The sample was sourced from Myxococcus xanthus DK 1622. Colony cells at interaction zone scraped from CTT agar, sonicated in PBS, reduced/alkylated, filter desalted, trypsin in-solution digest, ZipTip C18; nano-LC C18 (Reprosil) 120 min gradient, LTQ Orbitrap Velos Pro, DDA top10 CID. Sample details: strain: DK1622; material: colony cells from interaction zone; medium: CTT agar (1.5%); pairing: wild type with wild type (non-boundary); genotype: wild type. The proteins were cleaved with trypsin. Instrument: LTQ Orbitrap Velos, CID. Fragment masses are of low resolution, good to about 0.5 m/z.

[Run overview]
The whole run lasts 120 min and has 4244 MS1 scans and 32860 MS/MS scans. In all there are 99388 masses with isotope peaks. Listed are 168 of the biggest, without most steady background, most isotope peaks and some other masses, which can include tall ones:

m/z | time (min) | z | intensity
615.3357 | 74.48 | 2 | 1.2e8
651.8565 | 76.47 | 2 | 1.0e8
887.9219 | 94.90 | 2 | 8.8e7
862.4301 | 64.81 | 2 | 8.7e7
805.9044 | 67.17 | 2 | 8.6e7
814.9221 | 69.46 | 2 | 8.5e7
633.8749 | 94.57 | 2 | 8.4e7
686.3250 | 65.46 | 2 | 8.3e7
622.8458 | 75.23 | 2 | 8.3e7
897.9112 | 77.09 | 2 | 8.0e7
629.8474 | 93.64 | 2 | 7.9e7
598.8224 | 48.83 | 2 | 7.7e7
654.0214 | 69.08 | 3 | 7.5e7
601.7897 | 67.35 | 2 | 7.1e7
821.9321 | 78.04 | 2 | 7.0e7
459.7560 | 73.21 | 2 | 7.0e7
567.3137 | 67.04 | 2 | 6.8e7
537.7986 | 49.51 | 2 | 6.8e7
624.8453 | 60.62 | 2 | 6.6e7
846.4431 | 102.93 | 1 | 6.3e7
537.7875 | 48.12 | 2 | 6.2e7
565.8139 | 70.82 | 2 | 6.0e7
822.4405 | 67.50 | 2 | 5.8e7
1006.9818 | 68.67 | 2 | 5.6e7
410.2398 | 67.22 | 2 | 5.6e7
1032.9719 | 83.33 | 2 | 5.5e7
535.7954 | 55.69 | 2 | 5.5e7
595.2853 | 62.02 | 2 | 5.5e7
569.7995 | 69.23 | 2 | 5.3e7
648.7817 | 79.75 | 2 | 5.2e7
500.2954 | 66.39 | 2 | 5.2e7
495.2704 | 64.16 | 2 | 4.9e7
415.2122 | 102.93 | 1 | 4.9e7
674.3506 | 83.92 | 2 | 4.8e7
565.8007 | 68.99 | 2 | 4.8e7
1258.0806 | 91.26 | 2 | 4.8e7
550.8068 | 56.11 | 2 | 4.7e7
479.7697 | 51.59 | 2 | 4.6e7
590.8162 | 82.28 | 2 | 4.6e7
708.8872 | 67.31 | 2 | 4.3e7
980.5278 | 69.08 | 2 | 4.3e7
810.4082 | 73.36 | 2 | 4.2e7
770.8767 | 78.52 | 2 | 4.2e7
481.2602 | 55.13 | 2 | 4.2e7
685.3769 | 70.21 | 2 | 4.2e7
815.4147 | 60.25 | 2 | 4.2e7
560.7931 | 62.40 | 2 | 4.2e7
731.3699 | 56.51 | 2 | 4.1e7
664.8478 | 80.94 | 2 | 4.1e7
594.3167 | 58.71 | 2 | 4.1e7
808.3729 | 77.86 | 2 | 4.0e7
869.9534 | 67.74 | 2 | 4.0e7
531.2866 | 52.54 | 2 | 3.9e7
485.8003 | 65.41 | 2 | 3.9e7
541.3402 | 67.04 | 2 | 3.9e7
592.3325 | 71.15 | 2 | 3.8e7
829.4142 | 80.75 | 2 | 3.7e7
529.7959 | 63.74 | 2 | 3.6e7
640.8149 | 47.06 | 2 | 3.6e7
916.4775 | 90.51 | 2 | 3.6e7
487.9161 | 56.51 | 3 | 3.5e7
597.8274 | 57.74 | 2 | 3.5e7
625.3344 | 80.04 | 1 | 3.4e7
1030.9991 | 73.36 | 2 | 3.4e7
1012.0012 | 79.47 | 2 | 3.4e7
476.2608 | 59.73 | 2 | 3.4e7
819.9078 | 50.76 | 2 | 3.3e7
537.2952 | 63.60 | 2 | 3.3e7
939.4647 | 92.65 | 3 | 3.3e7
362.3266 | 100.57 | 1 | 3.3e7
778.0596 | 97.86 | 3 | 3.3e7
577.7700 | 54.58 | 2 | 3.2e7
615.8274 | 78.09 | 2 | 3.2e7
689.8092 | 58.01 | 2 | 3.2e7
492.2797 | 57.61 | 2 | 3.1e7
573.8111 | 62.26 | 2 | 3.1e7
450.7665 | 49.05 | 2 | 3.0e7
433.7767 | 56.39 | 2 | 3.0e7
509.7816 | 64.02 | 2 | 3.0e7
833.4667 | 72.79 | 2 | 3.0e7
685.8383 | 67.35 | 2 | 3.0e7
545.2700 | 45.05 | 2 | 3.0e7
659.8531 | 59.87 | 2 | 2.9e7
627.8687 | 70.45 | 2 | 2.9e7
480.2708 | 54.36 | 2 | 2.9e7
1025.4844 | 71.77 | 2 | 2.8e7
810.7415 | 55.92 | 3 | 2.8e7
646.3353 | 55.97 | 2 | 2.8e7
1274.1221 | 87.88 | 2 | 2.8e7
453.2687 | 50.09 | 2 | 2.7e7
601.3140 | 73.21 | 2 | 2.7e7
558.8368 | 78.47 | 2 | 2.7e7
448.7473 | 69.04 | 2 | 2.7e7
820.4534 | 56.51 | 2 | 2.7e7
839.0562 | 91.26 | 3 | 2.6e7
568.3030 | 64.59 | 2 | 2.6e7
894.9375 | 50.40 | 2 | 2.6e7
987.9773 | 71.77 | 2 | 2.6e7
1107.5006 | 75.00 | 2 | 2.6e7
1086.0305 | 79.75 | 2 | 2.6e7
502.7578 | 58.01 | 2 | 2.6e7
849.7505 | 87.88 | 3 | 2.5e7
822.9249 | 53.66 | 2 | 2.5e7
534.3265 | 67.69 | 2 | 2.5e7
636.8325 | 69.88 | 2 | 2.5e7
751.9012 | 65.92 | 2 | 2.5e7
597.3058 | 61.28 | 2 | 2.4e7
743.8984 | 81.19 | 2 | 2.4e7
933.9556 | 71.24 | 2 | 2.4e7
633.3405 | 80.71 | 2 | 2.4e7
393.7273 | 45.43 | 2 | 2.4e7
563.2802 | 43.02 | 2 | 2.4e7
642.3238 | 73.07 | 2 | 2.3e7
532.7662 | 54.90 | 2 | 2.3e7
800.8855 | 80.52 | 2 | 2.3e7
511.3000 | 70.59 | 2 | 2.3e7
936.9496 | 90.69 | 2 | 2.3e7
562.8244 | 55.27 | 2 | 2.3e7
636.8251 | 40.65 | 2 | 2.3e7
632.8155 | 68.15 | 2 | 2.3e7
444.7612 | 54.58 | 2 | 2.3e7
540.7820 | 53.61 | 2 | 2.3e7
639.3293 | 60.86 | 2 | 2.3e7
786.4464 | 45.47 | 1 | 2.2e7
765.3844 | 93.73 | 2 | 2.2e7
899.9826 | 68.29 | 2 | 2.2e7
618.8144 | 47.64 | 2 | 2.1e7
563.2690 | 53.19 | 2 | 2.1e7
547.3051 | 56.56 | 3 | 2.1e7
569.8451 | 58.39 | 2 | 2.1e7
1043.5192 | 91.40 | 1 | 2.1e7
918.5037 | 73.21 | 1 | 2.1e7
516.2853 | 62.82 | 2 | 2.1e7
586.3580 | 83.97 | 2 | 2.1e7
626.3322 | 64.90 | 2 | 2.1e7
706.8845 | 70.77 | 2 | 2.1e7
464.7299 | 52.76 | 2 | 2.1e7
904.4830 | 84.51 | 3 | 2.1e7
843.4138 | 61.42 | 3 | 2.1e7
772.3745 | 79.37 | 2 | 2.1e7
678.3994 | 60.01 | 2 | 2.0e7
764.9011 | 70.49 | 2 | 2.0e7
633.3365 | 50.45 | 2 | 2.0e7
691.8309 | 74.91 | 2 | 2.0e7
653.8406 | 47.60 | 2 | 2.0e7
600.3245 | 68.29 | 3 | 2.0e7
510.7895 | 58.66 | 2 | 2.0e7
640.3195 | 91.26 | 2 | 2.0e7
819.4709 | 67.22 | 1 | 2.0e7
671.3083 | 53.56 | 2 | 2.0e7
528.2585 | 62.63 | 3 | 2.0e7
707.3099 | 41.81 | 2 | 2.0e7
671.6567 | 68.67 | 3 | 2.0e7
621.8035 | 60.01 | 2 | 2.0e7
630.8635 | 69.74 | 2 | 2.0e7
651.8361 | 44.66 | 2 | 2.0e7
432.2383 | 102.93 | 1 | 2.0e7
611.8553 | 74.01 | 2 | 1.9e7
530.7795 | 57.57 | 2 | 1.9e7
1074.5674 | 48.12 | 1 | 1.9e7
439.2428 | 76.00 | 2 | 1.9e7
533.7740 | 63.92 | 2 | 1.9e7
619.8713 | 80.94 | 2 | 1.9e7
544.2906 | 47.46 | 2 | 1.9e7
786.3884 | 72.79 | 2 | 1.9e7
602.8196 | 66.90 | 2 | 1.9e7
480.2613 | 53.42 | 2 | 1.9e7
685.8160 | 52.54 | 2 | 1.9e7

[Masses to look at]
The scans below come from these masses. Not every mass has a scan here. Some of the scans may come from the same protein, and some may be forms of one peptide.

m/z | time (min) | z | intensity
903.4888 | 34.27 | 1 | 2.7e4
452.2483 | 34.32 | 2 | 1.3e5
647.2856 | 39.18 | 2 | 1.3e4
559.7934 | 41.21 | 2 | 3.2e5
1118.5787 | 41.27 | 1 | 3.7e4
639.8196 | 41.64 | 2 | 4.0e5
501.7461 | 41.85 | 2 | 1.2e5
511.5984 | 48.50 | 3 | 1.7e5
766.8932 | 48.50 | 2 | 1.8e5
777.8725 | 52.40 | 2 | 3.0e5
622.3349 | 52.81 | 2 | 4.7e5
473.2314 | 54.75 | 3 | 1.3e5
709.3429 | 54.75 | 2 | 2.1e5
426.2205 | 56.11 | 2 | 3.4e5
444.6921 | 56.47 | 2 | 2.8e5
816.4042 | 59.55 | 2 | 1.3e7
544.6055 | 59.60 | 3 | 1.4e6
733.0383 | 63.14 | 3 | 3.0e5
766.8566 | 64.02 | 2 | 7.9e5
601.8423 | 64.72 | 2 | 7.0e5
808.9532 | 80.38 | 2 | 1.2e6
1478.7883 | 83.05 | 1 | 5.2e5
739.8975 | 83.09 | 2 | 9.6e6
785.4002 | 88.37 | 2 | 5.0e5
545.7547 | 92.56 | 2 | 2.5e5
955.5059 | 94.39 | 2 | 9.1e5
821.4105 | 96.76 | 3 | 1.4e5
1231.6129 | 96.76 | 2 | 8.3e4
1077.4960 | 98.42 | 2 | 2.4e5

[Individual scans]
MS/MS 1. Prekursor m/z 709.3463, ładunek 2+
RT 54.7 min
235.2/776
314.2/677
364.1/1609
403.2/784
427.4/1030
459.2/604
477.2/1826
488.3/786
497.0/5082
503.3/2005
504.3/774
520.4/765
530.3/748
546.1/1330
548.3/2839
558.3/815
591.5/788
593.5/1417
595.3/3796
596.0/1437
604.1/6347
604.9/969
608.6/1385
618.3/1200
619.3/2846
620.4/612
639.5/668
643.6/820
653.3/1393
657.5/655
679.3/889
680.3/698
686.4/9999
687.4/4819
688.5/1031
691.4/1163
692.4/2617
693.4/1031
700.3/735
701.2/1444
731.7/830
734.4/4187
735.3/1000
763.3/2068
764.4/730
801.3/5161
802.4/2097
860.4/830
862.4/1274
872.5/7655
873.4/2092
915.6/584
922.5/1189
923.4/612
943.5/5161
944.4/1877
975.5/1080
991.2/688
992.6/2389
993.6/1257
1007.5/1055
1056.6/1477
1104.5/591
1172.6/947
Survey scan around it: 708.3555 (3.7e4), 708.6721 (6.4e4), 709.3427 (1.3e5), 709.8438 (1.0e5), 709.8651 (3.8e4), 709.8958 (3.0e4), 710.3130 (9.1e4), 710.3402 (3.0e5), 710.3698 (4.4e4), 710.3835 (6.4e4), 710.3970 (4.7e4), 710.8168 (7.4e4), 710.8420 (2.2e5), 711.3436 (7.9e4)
Annotated peaks:
503.3 → y4
618.3 → y5
860.4 → y7
975.5 → y8
488.3 → y8++
546.1 → y9++
595.3 → y10++
558.3 → b5
915.6 → b8
1172.6 → b10
530.3 → a5
700.3 → parent-H2O++
504.3 → y4 isotope
Candidate: LDVDDEIDKEAR - fairly confident, 90%

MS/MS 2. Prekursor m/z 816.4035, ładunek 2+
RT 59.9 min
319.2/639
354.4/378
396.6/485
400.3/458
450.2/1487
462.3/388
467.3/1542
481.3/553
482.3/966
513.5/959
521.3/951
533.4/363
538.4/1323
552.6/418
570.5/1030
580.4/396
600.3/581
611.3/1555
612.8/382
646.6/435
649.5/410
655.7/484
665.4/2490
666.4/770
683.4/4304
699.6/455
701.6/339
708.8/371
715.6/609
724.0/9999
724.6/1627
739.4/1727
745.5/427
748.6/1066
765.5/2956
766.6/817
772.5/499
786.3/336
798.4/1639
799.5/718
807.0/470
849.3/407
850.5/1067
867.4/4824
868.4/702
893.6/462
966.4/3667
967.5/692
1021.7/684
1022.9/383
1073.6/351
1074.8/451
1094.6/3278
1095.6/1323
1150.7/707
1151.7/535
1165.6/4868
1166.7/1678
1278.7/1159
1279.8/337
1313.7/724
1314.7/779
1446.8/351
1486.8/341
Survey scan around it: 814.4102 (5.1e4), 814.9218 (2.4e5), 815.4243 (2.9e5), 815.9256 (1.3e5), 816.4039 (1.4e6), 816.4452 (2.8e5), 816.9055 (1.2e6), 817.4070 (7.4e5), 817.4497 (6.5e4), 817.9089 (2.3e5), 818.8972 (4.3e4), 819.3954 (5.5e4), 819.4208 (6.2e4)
Annotated peaks:
319.2 → y3
482.3 → y4
611.3 → y5
739.4 → y6
867.4 → y7
966.4 → y8
1094.6 → y9
1165.6 → y10
1278.7 → y11
1446.8 → y13
724.0 → y13++
467.3 → b5
538.4 → b6
765.5 → b8
893.6 → b9
1021.7 → b10
1150.7 → b11
1313.7 → b12
850.5 → y7-NH3
450.2 → b5-NH3
521.3 → b6-NH3
649.5 → b7-NH3
748.6 → b8-NH3
766.6 → b8 isotope
868.4 → y7 isotope
967.5 → y8 isotope
1095.6 → y9 isotope
1151.7 → b11 isotope
1166.7 → y10 isotope
1279.8 → y11 isotope
Candidate: ANPALAQVQQEYGDK - confident, 99%

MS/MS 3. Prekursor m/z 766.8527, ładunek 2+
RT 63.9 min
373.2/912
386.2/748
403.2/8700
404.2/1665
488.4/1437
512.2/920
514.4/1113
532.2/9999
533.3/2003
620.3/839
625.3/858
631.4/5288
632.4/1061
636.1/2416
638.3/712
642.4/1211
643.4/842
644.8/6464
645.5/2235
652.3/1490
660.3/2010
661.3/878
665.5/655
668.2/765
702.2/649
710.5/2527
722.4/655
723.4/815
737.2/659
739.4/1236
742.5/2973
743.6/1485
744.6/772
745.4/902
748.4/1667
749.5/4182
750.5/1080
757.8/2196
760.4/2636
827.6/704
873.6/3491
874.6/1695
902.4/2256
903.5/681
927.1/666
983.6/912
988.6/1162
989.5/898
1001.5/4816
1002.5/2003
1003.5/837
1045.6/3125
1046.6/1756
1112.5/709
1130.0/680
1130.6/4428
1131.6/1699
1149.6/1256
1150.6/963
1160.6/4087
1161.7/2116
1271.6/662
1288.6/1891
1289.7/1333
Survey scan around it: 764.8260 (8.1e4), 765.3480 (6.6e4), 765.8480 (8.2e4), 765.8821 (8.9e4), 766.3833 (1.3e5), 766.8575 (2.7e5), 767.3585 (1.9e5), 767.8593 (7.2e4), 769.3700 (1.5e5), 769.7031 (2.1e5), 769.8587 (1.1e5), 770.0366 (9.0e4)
Annotated peaks:
403.2 → y3
532.2 → y4
631.4 → y5
760.4 → y6
873.6 → y7
988.6 → y8
1045.6 → y9
1160.6 → y10
1288.6 → y11
644.8 → y11++
710.5 → y12++
373.2 → b3
488.4 → b4
660.3 → b6
902.4 → b8
1001.5 → b9
1130.6 → b10
386.2 → y3-NH3
1271.6 → y11-NH3
642.4 → b6-H2O
1112.5 → b10-H2O
745.4 → a7
757.8 → parent-H2O++
404.2 → y3 isotope
533.3 → y4 isotope
632.4 → y5 isotope
661.3 → b6 isotope
874.6 → y7 isotope
903.5 → b8 isotope
989.5 → y8 isotope
1002.5 → b9 isotope
1046.6 → y9 isotope
1131.6 → b10 isotope
1161.7 → y10 isotope
1289.7 → y11 isotope
Candidate: LMQDGDIEVEPMR - confident, 99%

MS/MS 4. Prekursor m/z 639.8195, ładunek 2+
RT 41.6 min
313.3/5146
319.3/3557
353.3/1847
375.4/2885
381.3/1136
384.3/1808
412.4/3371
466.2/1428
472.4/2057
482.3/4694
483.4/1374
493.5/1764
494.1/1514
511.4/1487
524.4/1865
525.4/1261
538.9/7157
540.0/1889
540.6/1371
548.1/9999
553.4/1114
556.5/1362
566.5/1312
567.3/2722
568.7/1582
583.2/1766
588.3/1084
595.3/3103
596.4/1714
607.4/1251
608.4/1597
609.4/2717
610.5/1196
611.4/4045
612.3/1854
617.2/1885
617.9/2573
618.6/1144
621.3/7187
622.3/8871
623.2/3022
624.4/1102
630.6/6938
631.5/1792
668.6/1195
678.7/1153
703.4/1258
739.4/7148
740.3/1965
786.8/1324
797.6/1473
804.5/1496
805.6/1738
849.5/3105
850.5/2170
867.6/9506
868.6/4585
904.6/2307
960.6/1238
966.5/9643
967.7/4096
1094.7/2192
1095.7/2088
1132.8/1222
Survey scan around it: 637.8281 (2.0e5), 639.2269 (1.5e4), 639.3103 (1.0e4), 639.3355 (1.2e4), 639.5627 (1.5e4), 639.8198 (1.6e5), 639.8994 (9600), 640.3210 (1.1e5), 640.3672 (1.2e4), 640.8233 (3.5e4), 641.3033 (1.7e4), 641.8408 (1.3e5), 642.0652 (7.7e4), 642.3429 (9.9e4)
Relative to scan 2, the neutral mass is about 353.17 Da lighter. The peaks in common include scan 2's y3, y4, y5, y6, y7, y8 and y9. Shifted by that mass: that scan's b8 to 412.4 (b4 here), b11 to 797.6 (b7 here), b12 to 960.6 (b8 here).
Annotated peaks:
319.3 → y3
482.3 → y4
611.4 → y5
739.4 → y6
867.6 → y7
966.5 → y8
1094.7 → y9
548.1 → y9++
313.3 → b3
412.4 → b4
797.6 → b7
960.6 → b8
384.3 → a4
630.6 → parent-H2O++
483.4 → y4 isotope
612.3 → y5 isotope
740.3 → y6 isotope
868.6 → y7 isotope
967.7 → y8 isotope
Candidate: LAQVQQEYGDK - confident, 99%

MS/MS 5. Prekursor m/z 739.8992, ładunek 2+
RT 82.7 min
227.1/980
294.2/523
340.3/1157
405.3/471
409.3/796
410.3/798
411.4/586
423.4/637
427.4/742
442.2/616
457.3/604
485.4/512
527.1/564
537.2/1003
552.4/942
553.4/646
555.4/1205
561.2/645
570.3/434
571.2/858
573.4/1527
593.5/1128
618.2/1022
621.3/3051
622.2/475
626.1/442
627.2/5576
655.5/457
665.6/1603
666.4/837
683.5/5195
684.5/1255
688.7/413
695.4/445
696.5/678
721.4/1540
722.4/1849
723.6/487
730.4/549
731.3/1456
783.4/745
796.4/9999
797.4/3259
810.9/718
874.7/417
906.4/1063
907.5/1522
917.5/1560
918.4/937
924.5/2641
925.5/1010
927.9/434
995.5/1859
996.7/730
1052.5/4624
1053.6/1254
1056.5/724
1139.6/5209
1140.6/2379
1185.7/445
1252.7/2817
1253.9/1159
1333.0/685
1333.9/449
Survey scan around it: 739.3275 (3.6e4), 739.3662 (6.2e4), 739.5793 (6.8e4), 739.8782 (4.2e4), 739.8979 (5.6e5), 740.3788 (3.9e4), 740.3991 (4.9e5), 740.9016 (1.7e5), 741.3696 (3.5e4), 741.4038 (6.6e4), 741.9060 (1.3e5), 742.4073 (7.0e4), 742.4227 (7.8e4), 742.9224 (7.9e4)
Annotated peaks:
294.2 → y2
423.4 → y3
552.4 → y4
796.4 → y6
924.5 → y7
995.5 → y8
1052.5 → y9
1139.6 → y10
570.3 → y10++
1252.7 → y11
627.2 → y11++
227.1 → b2
340.3 → b3
427.4 → b4
555.4 → b6
683.5 → b7
1056.5 → b10
1185.7 → b11
405.3 → y3-H2O
906.4 → y7-H2O
907.5 → y7-NH3
409.3 → b4-H2O
410.3 → b4-NH3
655.5 → a7
684.5 → b7 isotope
797.4 → y6 isotope
925.5 → y7 isotope
996.7 → y8 isotope
1053.6 → y9 isotope
1140.6 → y10 isotope
1253.9 → y11 isotope
Candidate: ILLSGAQPFEEFK - confident, 99%

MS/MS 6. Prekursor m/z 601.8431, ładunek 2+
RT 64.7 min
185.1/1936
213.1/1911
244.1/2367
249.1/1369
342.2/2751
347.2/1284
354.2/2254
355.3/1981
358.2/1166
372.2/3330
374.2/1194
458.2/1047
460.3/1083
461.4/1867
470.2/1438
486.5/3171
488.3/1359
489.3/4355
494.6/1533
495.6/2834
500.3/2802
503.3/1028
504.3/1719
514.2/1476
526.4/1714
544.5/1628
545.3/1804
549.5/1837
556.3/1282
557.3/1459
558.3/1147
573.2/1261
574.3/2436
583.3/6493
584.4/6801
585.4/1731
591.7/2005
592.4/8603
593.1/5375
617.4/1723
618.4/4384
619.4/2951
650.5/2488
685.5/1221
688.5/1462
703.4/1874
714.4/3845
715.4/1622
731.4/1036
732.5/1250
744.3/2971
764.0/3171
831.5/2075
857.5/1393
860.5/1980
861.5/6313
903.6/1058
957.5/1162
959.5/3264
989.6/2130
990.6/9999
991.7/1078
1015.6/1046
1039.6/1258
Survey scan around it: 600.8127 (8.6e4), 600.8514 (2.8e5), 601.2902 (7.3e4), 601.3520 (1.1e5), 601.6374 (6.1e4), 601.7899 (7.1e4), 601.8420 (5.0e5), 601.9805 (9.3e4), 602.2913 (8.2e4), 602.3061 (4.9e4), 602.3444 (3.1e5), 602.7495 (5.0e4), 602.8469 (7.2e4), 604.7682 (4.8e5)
Annotated peaks:
244.1 → y2
372.2 → y3
500.3 → y4
714.4 → y6
861.5 → y7
990.6 → y8
545.3 → y9++
213.1 → b2
342.2 → b3
489.3 → b4
703.4 → b6
831.5 → b7
959.5 → b8
354.2 → y3-H2O
685.5 → b6-H2O
1039.6 → b9-NH3
185.1 → a2
574.3 → a5
592.4 → parent-H2O++
715.4 → y6 isotope
991.7 → y8 isotope
Candidate: IVEFLTQQPK - confident, 99%

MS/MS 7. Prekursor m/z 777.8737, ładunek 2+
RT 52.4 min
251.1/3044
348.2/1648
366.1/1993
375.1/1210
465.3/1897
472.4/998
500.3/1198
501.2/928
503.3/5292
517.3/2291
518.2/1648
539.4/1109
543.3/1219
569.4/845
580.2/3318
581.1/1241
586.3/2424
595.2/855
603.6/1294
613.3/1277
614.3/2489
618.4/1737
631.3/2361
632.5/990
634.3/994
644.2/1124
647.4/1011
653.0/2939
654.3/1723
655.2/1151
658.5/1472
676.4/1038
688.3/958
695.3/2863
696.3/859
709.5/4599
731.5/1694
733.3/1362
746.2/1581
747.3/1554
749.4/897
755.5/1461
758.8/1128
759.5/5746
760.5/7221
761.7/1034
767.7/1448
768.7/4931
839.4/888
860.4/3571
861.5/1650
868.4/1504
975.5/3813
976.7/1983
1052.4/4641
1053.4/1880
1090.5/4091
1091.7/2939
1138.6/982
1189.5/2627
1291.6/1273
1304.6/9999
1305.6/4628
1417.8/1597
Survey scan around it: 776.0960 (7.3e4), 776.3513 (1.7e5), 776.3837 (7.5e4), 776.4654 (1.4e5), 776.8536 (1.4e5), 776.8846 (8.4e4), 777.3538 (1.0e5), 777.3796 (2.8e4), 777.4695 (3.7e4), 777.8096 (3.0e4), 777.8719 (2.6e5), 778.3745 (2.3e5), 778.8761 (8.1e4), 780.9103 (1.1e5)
Compared with scan 1, this peptide measures about 137.05 Da heavier. The peaks in common include scan 1's y4, y5, y7 and y8. Shifted by that mass: that scan's b5 to 695.3 (b6 here), b8 to 1052.4 (b9 here).
Annotated peaks:
375.1 → y3
503.3 → y4
618.4 → y5
731.5 → y6
860.4 → y7
975.5 → y8
1090.5 → y9
1189.5 → y10
1304.6 → y11
653.0 → y11++
1417.8 → y12
709.5 → y12++
251.1 → b2
366.1 → b3
465.3 → b4
580.2 → b5
695.3 → b6
1052.4 → b9
1291.6 → b11-H2O
348.2 → b3-H2O or b6++
768.7 → parent-H2O++
581.1 → b5 isotope
696.3 → b6 isotope
861.5 → y7 isotope
976.7 → y8 isotope
1053.4 → b9 isotope
1091.7 → y9 isotope
1305.6 → y11 isotope
Candidate: HLDVDDEIDKEAR - confident, 99%

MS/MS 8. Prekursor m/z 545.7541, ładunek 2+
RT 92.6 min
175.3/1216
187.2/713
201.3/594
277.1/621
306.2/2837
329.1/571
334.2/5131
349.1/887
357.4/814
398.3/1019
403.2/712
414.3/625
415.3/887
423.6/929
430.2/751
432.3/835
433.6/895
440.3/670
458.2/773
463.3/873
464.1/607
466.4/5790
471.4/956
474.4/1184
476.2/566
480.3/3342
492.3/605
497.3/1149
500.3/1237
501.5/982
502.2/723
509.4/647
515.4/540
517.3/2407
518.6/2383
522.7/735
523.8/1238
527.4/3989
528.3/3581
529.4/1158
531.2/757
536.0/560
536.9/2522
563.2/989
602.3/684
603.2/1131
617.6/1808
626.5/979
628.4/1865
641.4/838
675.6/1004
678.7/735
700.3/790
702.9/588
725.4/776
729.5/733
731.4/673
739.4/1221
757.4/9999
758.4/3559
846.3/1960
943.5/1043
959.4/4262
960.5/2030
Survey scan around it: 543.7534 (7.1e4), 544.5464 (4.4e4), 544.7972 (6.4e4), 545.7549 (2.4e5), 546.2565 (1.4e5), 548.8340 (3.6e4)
Annotated peaks:
497.3 → y4
628.4 → y5
757.4 → y6
943.5 → y7
334.2 → b2
463.3 → b3
731.4 → b5
846.3 → b6
959.4 → b7
480.3 → b7++
739.4 → y6-H2O
306.2 → a2
536.9 → parent-H2O++
758.4 → y6 isotope
960.5 → b7 isotope
Candidate: FWEMHDLL - confident, 99%

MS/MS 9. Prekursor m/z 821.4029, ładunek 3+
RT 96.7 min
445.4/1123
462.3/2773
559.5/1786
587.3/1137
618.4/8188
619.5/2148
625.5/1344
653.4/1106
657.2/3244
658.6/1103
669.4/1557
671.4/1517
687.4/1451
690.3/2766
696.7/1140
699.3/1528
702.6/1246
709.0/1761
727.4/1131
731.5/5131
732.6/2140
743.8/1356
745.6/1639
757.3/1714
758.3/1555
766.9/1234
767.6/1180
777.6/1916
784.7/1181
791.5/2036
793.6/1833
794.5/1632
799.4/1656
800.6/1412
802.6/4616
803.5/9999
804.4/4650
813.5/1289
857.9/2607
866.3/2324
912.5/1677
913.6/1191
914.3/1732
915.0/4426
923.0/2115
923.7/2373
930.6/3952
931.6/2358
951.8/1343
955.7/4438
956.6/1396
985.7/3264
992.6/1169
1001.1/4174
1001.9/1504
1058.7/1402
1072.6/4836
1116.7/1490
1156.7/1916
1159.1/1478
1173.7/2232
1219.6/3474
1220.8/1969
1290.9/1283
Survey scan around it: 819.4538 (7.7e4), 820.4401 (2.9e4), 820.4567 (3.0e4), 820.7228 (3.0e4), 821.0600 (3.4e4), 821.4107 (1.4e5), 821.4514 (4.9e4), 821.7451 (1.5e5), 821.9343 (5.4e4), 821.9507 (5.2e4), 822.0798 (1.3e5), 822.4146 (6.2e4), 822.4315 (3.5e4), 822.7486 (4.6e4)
Annotated peaks:
462.3 → y4
618.4 → y6
731.5 → y7
802.6 → y8
930.6 → y9
1072.6 → b8
1219.6 → b9
766.9 → b12++
923.0 → b15++
951.8 → b16++
1058.7 → y10 or b18++
619.5 → y6 isotope
732.6 → y7 isotope
931.6 → y9 isotope
1220.8 → b9 isotope
Candidate: FWEMHDLLFANQQALGVDSLK - fairly confident, 90%

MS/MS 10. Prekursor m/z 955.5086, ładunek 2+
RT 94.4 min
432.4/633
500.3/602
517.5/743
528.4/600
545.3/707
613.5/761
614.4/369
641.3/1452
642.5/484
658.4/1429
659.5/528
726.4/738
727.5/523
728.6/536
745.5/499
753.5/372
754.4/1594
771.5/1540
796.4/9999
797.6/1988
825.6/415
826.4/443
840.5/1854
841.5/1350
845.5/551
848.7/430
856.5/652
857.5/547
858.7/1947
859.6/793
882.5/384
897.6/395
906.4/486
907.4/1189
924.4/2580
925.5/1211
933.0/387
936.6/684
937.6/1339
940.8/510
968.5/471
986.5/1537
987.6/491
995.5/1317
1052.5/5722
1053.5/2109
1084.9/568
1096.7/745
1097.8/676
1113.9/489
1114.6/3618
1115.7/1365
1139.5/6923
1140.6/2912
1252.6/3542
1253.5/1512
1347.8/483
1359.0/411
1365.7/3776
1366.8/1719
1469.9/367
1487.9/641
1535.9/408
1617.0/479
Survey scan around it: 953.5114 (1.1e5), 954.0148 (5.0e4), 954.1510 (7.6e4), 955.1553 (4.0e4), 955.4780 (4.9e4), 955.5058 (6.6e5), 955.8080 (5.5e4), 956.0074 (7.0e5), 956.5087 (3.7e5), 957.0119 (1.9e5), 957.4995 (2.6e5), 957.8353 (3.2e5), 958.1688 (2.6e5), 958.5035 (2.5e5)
Compared with scan 5, this peptide measures about 431.22 Da heavier. Shared peaks include that scan's y6, y7, y8, y9, y10 and y11. Shifted by that mass: scan 5's b2 to 658.4 (b6 here), b3 to 771.5 (b7 here), b4 to 858.7 (b8 here), b6 to 986.5 (b10 here), b7 to 1114.6 (b11 here).
Annotated peaks:
796.4 → y6
924.4 → y7
995.5 → y8
1052.5 → y9
1139.5 → y10
1252.6 → y11
1365.7 → y12
1535.9 → y14
825.6 → y15++
545.3 → b5
658.4 → b6
771.5 → b7
858.7 → b8
986.5 → b10
1114.6 → b11
906.4 → y7-H2O
907.4 → y7-NH3
1347.8 → y12-H2O
528.4 → b5-NH3
641.3 → b6-NH3
753.5 → b7-H2O
754.4 → b7-NH3
840.5 → b8-H2O
897.6 → b9-H2O
968.5 → b10-H2O
1096.7 → b11-H2O
1469.9 → b14-H2O
517.5 → a5
659.5 → b6 isotope
797.6 → y6 isotope
859.6 → b8 isotope
925.5 → y7 isotope
987.6 → b10 isotope
1053.5 → y9 isotope
1115.7 → b11 isotope
1140.6 → y10 isotope
1253.5 → y11 isotope
1366.8 → y12 isotope
Candidate: FINGILLSGAQPFEEFK - confident, 99%

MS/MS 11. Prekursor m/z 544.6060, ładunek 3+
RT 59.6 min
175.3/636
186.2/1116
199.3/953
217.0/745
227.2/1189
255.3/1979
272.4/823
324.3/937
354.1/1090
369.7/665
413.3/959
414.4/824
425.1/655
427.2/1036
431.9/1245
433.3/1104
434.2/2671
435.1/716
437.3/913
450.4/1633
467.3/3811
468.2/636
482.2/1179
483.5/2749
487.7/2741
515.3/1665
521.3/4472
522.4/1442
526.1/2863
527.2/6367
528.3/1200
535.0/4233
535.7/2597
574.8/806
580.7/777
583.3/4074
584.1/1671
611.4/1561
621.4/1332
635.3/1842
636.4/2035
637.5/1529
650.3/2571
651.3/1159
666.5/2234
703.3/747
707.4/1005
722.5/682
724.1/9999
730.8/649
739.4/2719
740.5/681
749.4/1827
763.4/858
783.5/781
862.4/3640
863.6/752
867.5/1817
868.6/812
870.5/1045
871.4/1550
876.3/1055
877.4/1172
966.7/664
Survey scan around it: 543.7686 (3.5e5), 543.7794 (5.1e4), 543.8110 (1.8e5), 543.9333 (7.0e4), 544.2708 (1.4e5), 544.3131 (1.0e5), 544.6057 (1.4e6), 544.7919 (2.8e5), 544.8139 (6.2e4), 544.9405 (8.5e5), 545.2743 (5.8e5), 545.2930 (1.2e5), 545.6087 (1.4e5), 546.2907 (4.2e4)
Same neutral mass as scan 2, in a different charge state and at about the same time. Shared peaks include scan 2's b5, y4, y5, y6, y7, y8 and y13++.
Annotated peaks:
482.2 → y4
611.4 → y5
739.4 → y6
867.5 → y7
434.2 → y7++
966.7 → y8
583.3 → y10++
724.1 → y13++
186.2 → b2
467.3 → b5
722.5 → y6-NH3
521.3 → b6-NH3
255.3 → a3
666.5 → b7 or y12-H2O++
468.2 → b5 isotope
522.4 → b6-NH3 isotope
740.5 → y6 isotope
868.6 → y7 isotope
Candidate: ANPALAQVQQEYGDK - confident, 99%

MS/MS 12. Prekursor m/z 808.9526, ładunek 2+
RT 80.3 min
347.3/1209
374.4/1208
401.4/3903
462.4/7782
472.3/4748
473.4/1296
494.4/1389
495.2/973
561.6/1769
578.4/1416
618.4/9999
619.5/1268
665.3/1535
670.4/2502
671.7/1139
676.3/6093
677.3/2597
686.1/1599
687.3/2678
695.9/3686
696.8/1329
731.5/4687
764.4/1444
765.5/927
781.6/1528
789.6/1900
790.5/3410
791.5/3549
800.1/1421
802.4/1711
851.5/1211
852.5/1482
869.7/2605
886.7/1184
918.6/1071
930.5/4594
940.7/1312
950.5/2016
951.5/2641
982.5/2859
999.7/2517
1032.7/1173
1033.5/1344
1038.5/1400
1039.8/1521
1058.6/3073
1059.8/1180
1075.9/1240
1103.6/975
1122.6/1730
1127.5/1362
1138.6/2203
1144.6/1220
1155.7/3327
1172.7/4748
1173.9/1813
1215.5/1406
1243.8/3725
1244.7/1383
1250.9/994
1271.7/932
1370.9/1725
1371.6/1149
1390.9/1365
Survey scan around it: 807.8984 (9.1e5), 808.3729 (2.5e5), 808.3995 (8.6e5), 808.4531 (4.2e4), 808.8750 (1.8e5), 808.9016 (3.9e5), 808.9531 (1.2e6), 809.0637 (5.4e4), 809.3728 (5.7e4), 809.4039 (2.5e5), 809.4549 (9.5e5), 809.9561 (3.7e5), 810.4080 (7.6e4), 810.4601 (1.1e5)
Relative to scan 9, the neutral mass is about 845.30 Da lighter. Shared peaks include scan 9's y4, y6, y7, y8 and y9. Moved by the same mass: that scan's b9 to 374.4 (b3 here).
Annotated peaks:
347.3 → y3
462.4 → y4
618.4 → y6
731.5 → y7
802.4 → y8
930.5 → y9
1058.6 → y10
1172.7 → y11
1243.8 → y12
1390.9 → y13
695.9 → y13++
374.4 → b3
999.7 → b9
1155.7 → b11
670.4 → b6-NH3
982.5 → b9-NH3
1138.6 → b11-NH3
800.1 → parent-H2O++
619.5 → y6 isotope
1059.8 → y10 isotope
1244.7 → y12 isotope
Candidate: LLFANQQALGVDSLK - confident, 99%

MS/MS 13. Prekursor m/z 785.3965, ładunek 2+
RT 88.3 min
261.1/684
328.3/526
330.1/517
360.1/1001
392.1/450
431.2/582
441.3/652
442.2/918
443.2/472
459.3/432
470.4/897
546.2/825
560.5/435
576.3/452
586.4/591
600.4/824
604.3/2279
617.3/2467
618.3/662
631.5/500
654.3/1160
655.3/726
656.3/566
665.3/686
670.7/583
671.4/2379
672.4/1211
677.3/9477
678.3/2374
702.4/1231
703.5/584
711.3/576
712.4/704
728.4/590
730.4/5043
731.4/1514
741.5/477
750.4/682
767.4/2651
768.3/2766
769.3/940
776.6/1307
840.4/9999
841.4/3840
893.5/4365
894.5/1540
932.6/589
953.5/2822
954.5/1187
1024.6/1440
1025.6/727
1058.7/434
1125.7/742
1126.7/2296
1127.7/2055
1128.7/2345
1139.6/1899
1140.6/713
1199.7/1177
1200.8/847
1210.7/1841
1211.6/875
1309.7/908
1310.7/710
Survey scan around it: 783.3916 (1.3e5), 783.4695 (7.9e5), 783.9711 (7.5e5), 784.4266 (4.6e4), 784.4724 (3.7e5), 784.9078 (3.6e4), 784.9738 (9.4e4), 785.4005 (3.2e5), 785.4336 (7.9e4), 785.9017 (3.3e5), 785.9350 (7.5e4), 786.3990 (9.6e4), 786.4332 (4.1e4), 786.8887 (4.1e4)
Annotated peaks:
677.3 → y5
840.4 → y6
953.5 → y7
1024.6 → y8
1139.6 → y9
1210.7 → y10
1309.7 → y11
261.1 → b2
360.1 → b3
431.2 → b4
546.2 → b5
617.3 → b6
730.4 → b7
893.5 → b8
702.4 → a7
776.6 → parent-H2O++
618.3 → b6 isotope
678.3 → y5 isotope
731.4 → b7 isotope
841.4 → y6 isotope
894.5 → b8 isotope
954.5 → y7 isotope
1025.6 → y8 isotope
1140.6 → y9 isotope
1211.6 → y10 isotope
1310.7 → y11 isotope
Candidate: FIVADAIYPEFER - confident, 99%

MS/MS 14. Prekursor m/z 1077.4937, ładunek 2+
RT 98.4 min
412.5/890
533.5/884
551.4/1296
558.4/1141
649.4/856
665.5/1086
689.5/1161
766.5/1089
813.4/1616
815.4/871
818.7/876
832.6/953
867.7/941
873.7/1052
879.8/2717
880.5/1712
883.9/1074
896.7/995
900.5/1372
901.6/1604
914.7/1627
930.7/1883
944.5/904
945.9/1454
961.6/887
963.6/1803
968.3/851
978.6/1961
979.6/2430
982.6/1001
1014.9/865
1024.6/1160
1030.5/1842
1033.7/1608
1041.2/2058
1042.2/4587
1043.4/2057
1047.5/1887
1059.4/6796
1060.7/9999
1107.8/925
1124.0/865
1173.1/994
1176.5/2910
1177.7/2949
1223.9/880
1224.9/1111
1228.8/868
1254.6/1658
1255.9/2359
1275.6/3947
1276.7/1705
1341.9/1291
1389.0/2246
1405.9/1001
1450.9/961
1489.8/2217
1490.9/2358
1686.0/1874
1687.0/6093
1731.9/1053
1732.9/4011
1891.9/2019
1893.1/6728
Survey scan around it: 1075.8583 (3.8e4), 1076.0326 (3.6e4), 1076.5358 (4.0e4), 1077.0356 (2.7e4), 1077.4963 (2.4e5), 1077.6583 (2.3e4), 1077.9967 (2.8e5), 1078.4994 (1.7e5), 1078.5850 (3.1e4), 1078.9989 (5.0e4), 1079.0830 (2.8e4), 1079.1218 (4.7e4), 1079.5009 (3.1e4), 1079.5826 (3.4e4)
Annotated peaks:
551.4 → y4
813.4 → y6
900.5 → y7
1047.5 → y8
1176.5 → y9
1275.6 → y10
1489.8 → y12
1686.0 → y14
665.5 → b8
766.5 → b9
978.6 → b11
1107.8 → b12
1341.9 → b14
1731.9 → b17
1891.9 → b18
1030.5 → y8-NH3
1276.7 → y10 isotope
1490.9 → y12 isotope
Candidate: GGPEGAPVTIVEFSDFQC[+57.0215]PF - confident, 99%

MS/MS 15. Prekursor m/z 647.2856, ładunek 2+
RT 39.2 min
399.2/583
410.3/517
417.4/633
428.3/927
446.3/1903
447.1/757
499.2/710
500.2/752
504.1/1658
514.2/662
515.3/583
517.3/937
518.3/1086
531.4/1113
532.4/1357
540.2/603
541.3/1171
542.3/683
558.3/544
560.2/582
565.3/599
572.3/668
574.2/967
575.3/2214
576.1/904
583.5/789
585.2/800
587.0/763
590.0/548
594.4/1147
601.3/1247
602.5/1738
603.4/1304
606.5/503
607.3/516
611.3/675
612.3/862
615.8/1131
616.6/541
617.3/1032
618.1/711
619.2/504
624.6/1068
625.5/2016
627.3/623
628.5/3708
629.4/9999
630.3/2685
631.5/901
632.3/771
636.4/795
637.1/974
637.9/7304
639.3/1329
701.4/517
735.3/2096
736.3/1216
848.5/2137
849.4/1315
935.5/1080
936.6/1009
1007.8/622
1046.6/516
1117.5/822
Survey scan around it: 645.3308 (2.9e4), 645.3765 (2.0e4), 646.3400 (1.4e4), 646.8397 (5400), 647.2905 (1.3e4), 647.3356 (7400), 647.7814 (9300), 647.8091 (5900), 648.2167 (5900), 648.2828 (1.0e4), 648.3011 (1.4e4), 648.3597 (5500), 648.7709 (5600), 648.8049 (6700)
Annotated peaks:
504.1 → y5
575.3 → y6
735.3 → y7
848.5 → y8
935.5 → y9
446.3 → b5
558.3 → y6-NH3
1117.5 → y11-H2O
428.3 → b5-H2O
541.3 → b6-H2O
701.4 → b7-H2O
637.9 → parent-H2O++
576.1 → y6 isotope
736.3 → y7 isotope
849.4 → y8 isotope
Candidate: ASEASLC[+57.0215]AGDQGK - fairly confident, 90%

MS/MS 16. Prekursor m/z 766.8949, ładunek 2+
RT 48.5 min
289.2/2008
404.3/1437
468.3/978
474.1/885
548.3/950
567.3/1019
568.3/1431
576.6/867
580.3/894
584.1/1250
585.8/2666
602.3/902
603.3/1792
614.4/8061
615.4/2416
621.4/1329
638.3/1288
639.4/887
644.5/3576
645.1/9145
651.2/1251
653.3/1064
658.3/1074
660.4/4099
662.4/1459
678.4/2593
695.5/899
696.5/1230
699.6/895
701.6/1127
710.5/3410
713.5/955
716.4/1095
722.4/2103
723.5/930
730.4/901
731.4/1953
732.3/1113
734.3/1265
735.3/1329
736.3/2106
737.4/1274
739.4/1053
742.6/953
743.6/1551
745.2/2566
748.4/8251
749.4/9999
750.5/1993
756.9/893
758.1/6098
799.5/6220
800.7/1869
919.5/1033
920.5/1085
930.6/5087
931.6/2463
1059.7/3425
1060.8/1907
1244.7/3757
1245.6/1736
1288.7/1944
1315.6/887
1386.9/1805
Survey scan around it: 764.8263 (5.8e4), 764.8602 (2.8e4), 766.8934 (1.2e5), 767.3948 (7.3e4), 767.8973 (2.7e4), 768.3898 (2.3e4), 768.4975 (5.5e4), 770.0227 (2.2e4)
Annotated peaks:
289.2 → y3
404.3 → y4
614.4 → y6
742.6 → y7
799.5 → y8
930.6 → y9
1059.7 → y10
1288.7 → y12
645.1 → y12++
710.5 → y13++
603.3 → b5
734.3 → b6
919.5 → b8
1244.7 → b11
1315.6 → b12
716.4 → b6-H2O
758.1 → parent-H2O++
615.4 → y6 isotope
800.7 → y8 isotope
931.6 → y9 isotope
1060.8 → y10 isotope
1245.6 → b11 isotope
Candidate: IMTQEMGKPIDAAK - confident, 99%

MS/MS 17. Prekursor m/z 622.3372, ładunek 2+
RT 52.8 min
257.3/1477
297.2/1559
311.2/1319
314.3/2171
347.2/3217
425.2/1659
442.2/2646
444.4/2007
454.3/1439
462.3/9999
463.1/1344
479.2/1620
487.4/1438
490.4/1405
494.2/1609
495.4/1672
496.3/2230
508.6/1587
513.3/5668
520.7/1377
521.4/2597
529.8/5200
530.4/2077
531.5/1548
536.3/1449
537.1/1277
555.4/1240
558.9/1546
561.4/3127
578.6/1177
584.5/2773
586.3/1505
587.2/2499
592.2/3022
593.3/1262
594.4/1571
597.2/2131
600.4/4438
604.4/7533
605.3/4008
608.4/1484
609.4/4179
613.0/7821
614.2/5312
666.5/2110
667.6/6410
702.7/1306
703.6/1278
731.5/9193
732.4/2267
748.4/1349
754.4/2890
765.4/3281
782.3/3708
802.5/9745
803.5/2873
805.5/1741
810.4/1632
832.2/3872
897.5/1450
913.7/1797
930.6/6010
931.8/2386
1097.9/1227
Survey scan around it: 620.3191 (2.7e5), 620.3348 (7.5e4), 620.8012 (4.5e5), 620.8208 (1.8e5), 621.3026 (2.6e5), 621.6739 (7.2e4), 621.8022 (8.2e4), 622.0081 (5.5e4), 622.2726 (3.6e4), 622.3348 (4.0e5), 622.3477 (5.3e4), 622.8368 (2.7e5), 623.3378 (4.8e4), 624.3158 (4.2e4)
Against scan 12, the neutral mass is about 373.23 Da lighter. Recurring here: scan 12's y3, y4, y7, y8 and y9. Moved by the same mass: scan 12's b11 to 782.3 (b8 here).
Annotated peaks:
347.2 → y3
462.3 → y4
561.4 → y5
731.5 → y7
802.5 → y8
930.6 → y9
529.8 → y10++
314.3 → b3
442.2 → b4
513.3 → b5
782.3 → b8
897.5 → b9
297.2 → b3-NH3
425.2 → b4-NH3
496.3 → b5-NH3
608.4 → b6-H2O
765.4 → b8-NH3
754.4 → a8
613.0 → parent-H2O++
463.1 → y4 isotope
732.4 → y7 isotope
803.5 → y8 isotope
Candidate: ANQQALGVDSLK - confident, 99%

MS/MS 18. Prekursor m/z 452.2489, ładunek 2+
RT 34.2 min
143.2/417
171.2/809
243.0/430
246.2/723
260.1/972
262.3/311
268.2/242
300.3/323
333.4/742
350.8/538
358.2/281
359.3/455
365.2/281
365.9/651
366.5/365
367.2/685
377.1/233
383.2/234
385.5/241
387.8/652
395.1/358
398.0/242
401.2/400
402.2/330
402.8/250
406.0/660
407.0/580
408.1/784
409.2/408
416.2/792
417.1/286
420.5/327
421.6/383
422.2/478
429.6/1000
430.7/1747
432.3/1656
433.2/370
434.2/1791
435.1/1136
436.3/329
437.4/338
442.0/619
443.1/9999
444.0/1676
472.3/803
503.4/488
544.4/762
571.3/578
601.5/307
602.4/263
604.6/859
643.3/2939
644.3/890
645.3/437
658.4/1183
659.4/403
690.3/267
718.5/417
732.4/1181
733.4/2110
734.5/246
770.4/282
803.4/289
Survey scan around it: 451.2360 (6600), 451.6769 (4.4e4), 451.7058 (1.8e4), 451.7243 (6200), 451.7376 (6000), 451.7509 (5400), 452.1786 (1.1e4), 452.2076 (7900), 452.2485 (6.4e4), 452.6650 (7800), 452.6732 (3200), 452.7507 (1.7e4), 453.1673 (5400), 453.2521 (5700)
Annotated peaks:
246.2 → y2
333.4 → y3
432.3 → y4
503.4 → y5
733.4 → y7
171.2 → b2
300.3 → b3
401.2 → b4
472.3 → b5
571.3 → b6
658.4 → b7
383.2 → b4-H2O
143.2 → a2
443.1 → parent-H2O++
433.2 → y4 isotope
659.4 → b7 isotope
734.5 → y7 isotope
Candidate: AVETAVSAR - confident, 99%

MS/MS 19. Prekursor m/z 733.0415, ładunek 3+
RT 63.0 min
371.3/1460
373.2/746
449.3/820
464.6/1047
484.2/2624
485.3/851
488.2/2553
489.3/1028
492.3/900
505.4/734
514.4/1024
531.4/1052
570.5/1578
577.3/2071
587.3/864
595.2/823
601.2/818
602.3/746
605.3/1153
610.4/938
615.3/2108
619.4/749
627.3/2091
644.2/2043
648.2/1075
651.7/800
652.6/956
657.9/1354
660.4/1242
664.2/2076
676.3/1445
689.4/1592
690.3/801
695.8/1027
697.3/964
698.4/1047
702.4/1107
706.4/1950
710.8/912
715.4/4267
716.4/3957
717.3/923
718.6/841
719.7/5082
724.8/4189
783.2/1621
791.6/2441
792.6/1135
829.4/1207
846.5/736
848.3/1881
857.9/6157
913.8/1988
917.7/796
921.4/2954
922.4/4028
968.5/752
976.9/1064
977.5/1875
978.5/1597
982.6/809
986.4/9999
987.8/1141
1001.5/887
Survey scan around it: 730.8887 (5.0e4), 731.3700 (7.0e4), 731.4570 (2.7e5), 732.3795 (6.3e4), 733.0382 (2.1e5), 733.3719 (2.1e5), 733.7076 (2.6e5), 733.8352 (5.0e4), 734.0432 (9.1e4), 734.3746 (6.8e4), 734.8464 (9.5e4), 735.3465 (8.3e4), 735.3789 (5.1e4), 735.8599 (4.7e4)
Annotated peaks:
605.3 → y5
829.4 → y7
514.4 → y9++
857.9 → y15++
921.4 → y16++
986.4 → y17++
484.2 → b4
615.3 → b5
373.2 → y3-NH3
505.4 → y9-H2O++
715.4 → a6
587.3 → y5-H2O or a5
485.3 → b4 isotope
Candidate: LLEQMQQEGLVVSHTNSQR - confident, 99%

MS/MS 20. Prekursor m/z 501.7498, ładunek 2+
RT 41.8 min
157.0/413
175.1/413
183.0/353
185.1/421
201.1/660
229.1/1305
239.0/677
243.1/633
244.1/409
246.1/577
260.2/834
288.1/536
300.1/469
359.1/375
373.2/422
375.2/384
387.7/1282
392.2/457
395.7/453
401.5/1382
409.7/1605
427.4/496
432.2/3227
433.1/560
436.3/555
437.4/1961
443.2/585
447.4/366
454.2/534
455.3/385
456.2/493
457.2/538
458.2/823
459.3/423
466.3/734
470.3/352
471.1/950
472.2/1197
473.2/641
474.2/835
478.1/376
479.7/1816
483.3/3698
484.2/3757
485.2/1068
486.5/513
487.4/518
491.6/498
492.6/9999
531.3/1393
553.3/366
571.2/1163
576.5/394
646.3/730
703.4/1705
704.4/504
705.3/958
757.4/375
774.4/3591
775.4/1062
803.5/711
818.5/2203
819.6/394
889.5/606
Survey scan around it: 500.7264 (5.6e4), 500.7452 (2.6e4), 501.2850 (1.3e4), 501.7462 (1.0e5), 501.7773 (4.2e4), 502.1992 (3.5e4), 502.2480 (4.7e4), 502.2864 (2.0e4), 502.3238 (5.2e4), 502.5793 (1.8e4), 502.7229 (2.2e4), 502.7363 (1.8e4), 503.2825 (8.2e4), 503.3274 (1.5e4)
Annotated peaks:
175.1 → y1
246.1 → y2
375.2 → y3
432.2 → y4
531.3 → y5
646.3 → y6
703.4 → y7
774.4 → y8
387.7 → y8++
889.5 → y9
229.1 → b2
300.1 → b3
472.2 → b5
571.2 → b6
454.2 → b5-H2O
553.3 → b6-H2O
201.1 → a2
492.6 → parent-H2O++
433.1 → y4 isotope
704.4 → y7 isotope
775.4 → y8 isotope
Candidate: LDAGDVGEAR - confident, 99%

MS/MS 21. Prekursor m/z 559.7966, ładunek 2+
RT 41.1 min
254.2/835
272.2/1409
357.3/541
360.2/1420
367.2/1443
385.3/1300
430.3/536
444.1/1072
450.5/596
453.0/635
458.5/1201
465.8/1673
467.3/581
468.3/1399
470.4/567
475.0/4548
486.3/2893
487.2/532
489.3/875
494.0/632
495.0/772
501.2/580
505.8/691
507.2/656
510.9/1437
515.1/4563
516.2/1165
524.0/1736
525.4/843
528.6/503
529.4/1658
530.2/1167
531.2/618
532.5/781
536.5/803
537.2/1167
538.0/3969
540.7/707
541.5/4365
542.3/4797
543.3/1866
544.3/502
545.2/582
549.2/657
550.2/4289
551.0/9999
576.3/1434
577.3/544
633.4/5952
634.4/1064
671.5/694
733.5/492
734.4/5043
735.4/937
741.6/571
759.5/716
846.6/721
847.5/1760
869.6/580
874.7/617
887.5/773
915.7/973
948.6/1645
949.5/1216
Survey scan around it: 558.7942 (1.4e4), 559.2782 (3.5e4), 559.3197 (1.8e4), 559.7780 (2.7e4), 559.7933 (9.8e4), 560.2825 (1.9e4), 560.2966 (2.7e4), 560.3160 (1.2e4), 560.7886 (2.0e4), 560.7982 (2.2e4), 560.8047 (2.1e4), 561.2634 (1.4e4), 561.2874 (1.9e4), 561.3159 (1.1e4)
Annotated peaks:
360.2 → y4
489.3 → y5
576.3 → y6
633.4 → y7
734.4 → y8
847.5 → y9
948.6 → y10
475.0 → y10++
272.2 → b3
385.3 → b4
486.3 → b5
759.5 → b8
887.5 → b10
254.2 → b3-H2O
367.2 → b4-H2O
468.3 → b5-H2O
525.4 → b6-H2O
869.6 → b10-H2O
357.3 → a4
551.0 → parent-H2O++
487.2 → b5 isotope
577.3 → y6 isotope
634.4 → y7 isotope
735.4 → y8 isotope
949.5 → y10 isotope
Candidate: AVTLTGSEGAGR - confident, 99%

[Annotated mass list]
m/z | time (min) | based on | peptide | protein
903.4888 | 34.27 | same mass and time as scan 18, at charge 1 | AVETAVSAR | Aldehyde dehydrogenase family protein (Q1DEP8)
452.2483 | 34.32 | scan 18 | AVETAVSAR | Aldehyde dehydrogenase family protein (Q1DEP8)
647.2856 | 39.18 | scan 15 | ASEASLC[+57.0215]AGDQGK | Lipoprotein (Q1D2K1)
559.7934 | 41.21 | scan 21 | AVTLTGSEGAGR | Aldehyde dehydrogenase family protein (Q1DEP8)
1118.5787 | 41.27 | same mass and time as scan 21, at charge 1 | AVTLTGSEGAGR | Aldehyde dehydrogenase family protein (Q1DEP8)
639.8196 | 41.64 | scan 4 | LAQVQQEYGDK | Lipoprotein (Q1D2K1)
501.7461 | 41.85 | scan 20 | LDAGDVGEAR | Conserved domain protein (Q1D4Q4)
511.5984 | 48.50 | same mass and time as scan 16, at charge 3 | IMTQEMGKPIDAAK | Aldehyde dehydrogenase family protein (Q1DEP8)
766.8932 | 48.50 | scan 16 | IMTQEMGKPIDAAK | Aldehyde dehydrogenase family protein (Q1DEP8)
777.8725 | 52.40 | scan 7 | HLDVDDEIDKEAR | DUF507 domain-containing protein (Q1D920)
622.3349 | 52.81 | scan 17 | ANQQALGVDSLK | Lipoprotein (Q1D2K1)
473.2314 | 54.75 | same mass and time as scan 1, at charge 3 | LDVDDEIDKEAR | DUF507 domain-containing protein (Q1D920)
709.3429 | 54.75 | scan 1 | LDVDDEIDKEAR | DUF507 domain-containing protein (Q1D920)
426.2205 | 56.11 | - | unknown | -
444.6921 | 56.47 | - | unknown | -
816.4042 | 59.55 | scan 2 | ANPALAQVQQEYGDK | Lipoprotein (Q1D2K1)
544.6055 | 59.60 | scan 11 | ANPALAQVQQEYGDK | Lipoprotein (Q1D2K1)
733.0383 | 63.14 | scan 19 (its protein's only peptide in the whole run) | LLEQMQQEGLVVSHTNSQR | Uncharacterized protein (Q1DCL1) (rests on one peptide)
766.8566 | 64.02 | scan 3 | LMQDGDIEVEPMR | DUF507 domain-containing protein (Q1D920)
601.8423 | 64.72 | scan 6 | IVEFLTQQPK | Lipoprotein (Q1D2K1)
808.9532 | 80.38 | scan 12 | LLFANQQALGVDSLK | Lipoprotein (Q1D2K1)
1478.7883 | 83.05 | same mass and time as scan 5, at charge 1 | ILLSGAQPFEEFK | Lipoprotein (Q1D2K1)
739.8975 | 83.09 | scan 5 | ILLSGAQPFEEFK | Lipoprotein (Q1D2K1)
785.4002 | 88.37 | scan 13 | FIVADAIYPEFER | Aldehyde dehydrogenase family protein (Q1DEP8)
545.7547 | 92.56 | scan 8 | FWEMHDLL | Lipoprotein (Q1D2K1)
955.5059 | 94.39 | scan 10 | FINGILLSGAQPFEEFK | Lipoprotein (Q1D2K1)
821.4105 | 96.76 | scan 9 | FWEMHDLLFANQQALGVDSLK | Lipoprotein (Q1D2K1)
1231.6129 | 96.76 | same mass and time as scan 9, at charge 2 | FWEMHDLLFANQQALGVDSLK | Lipoprotein (Q1D2K1)
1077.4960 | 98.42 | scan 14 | GGPEGAPVTIVEFSDFQC[+57.0215]PF | Lipoprotein (Q1D2K1)

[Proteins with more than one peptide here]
- Scans 1, 3 and 7: 3 peptides of DUF507 domain-containing protein (MXAN_2634, Q1D920). These scans cover residues 19-31 and 129-141 of its 172 residues.
- Scans 2, 4, 5, 6, 8, 9, 10, 11, 12, 14, 15 and 17: 11 peptides of Lipoprotein (MXAN_4966, Q1D2K1). These scans cover residues 148-157, 199-218, 222-236, 255-288 and 333-349 of its 361 residues.
- Scans 13, 16, 18 and 21: 4 peptides of Aldehyde dehydrogenase family protein (MXAN_0607, Q1DEP8). These scans cover residues 68-81, 201-212, 246-254 and 268-280 of its 471 residues.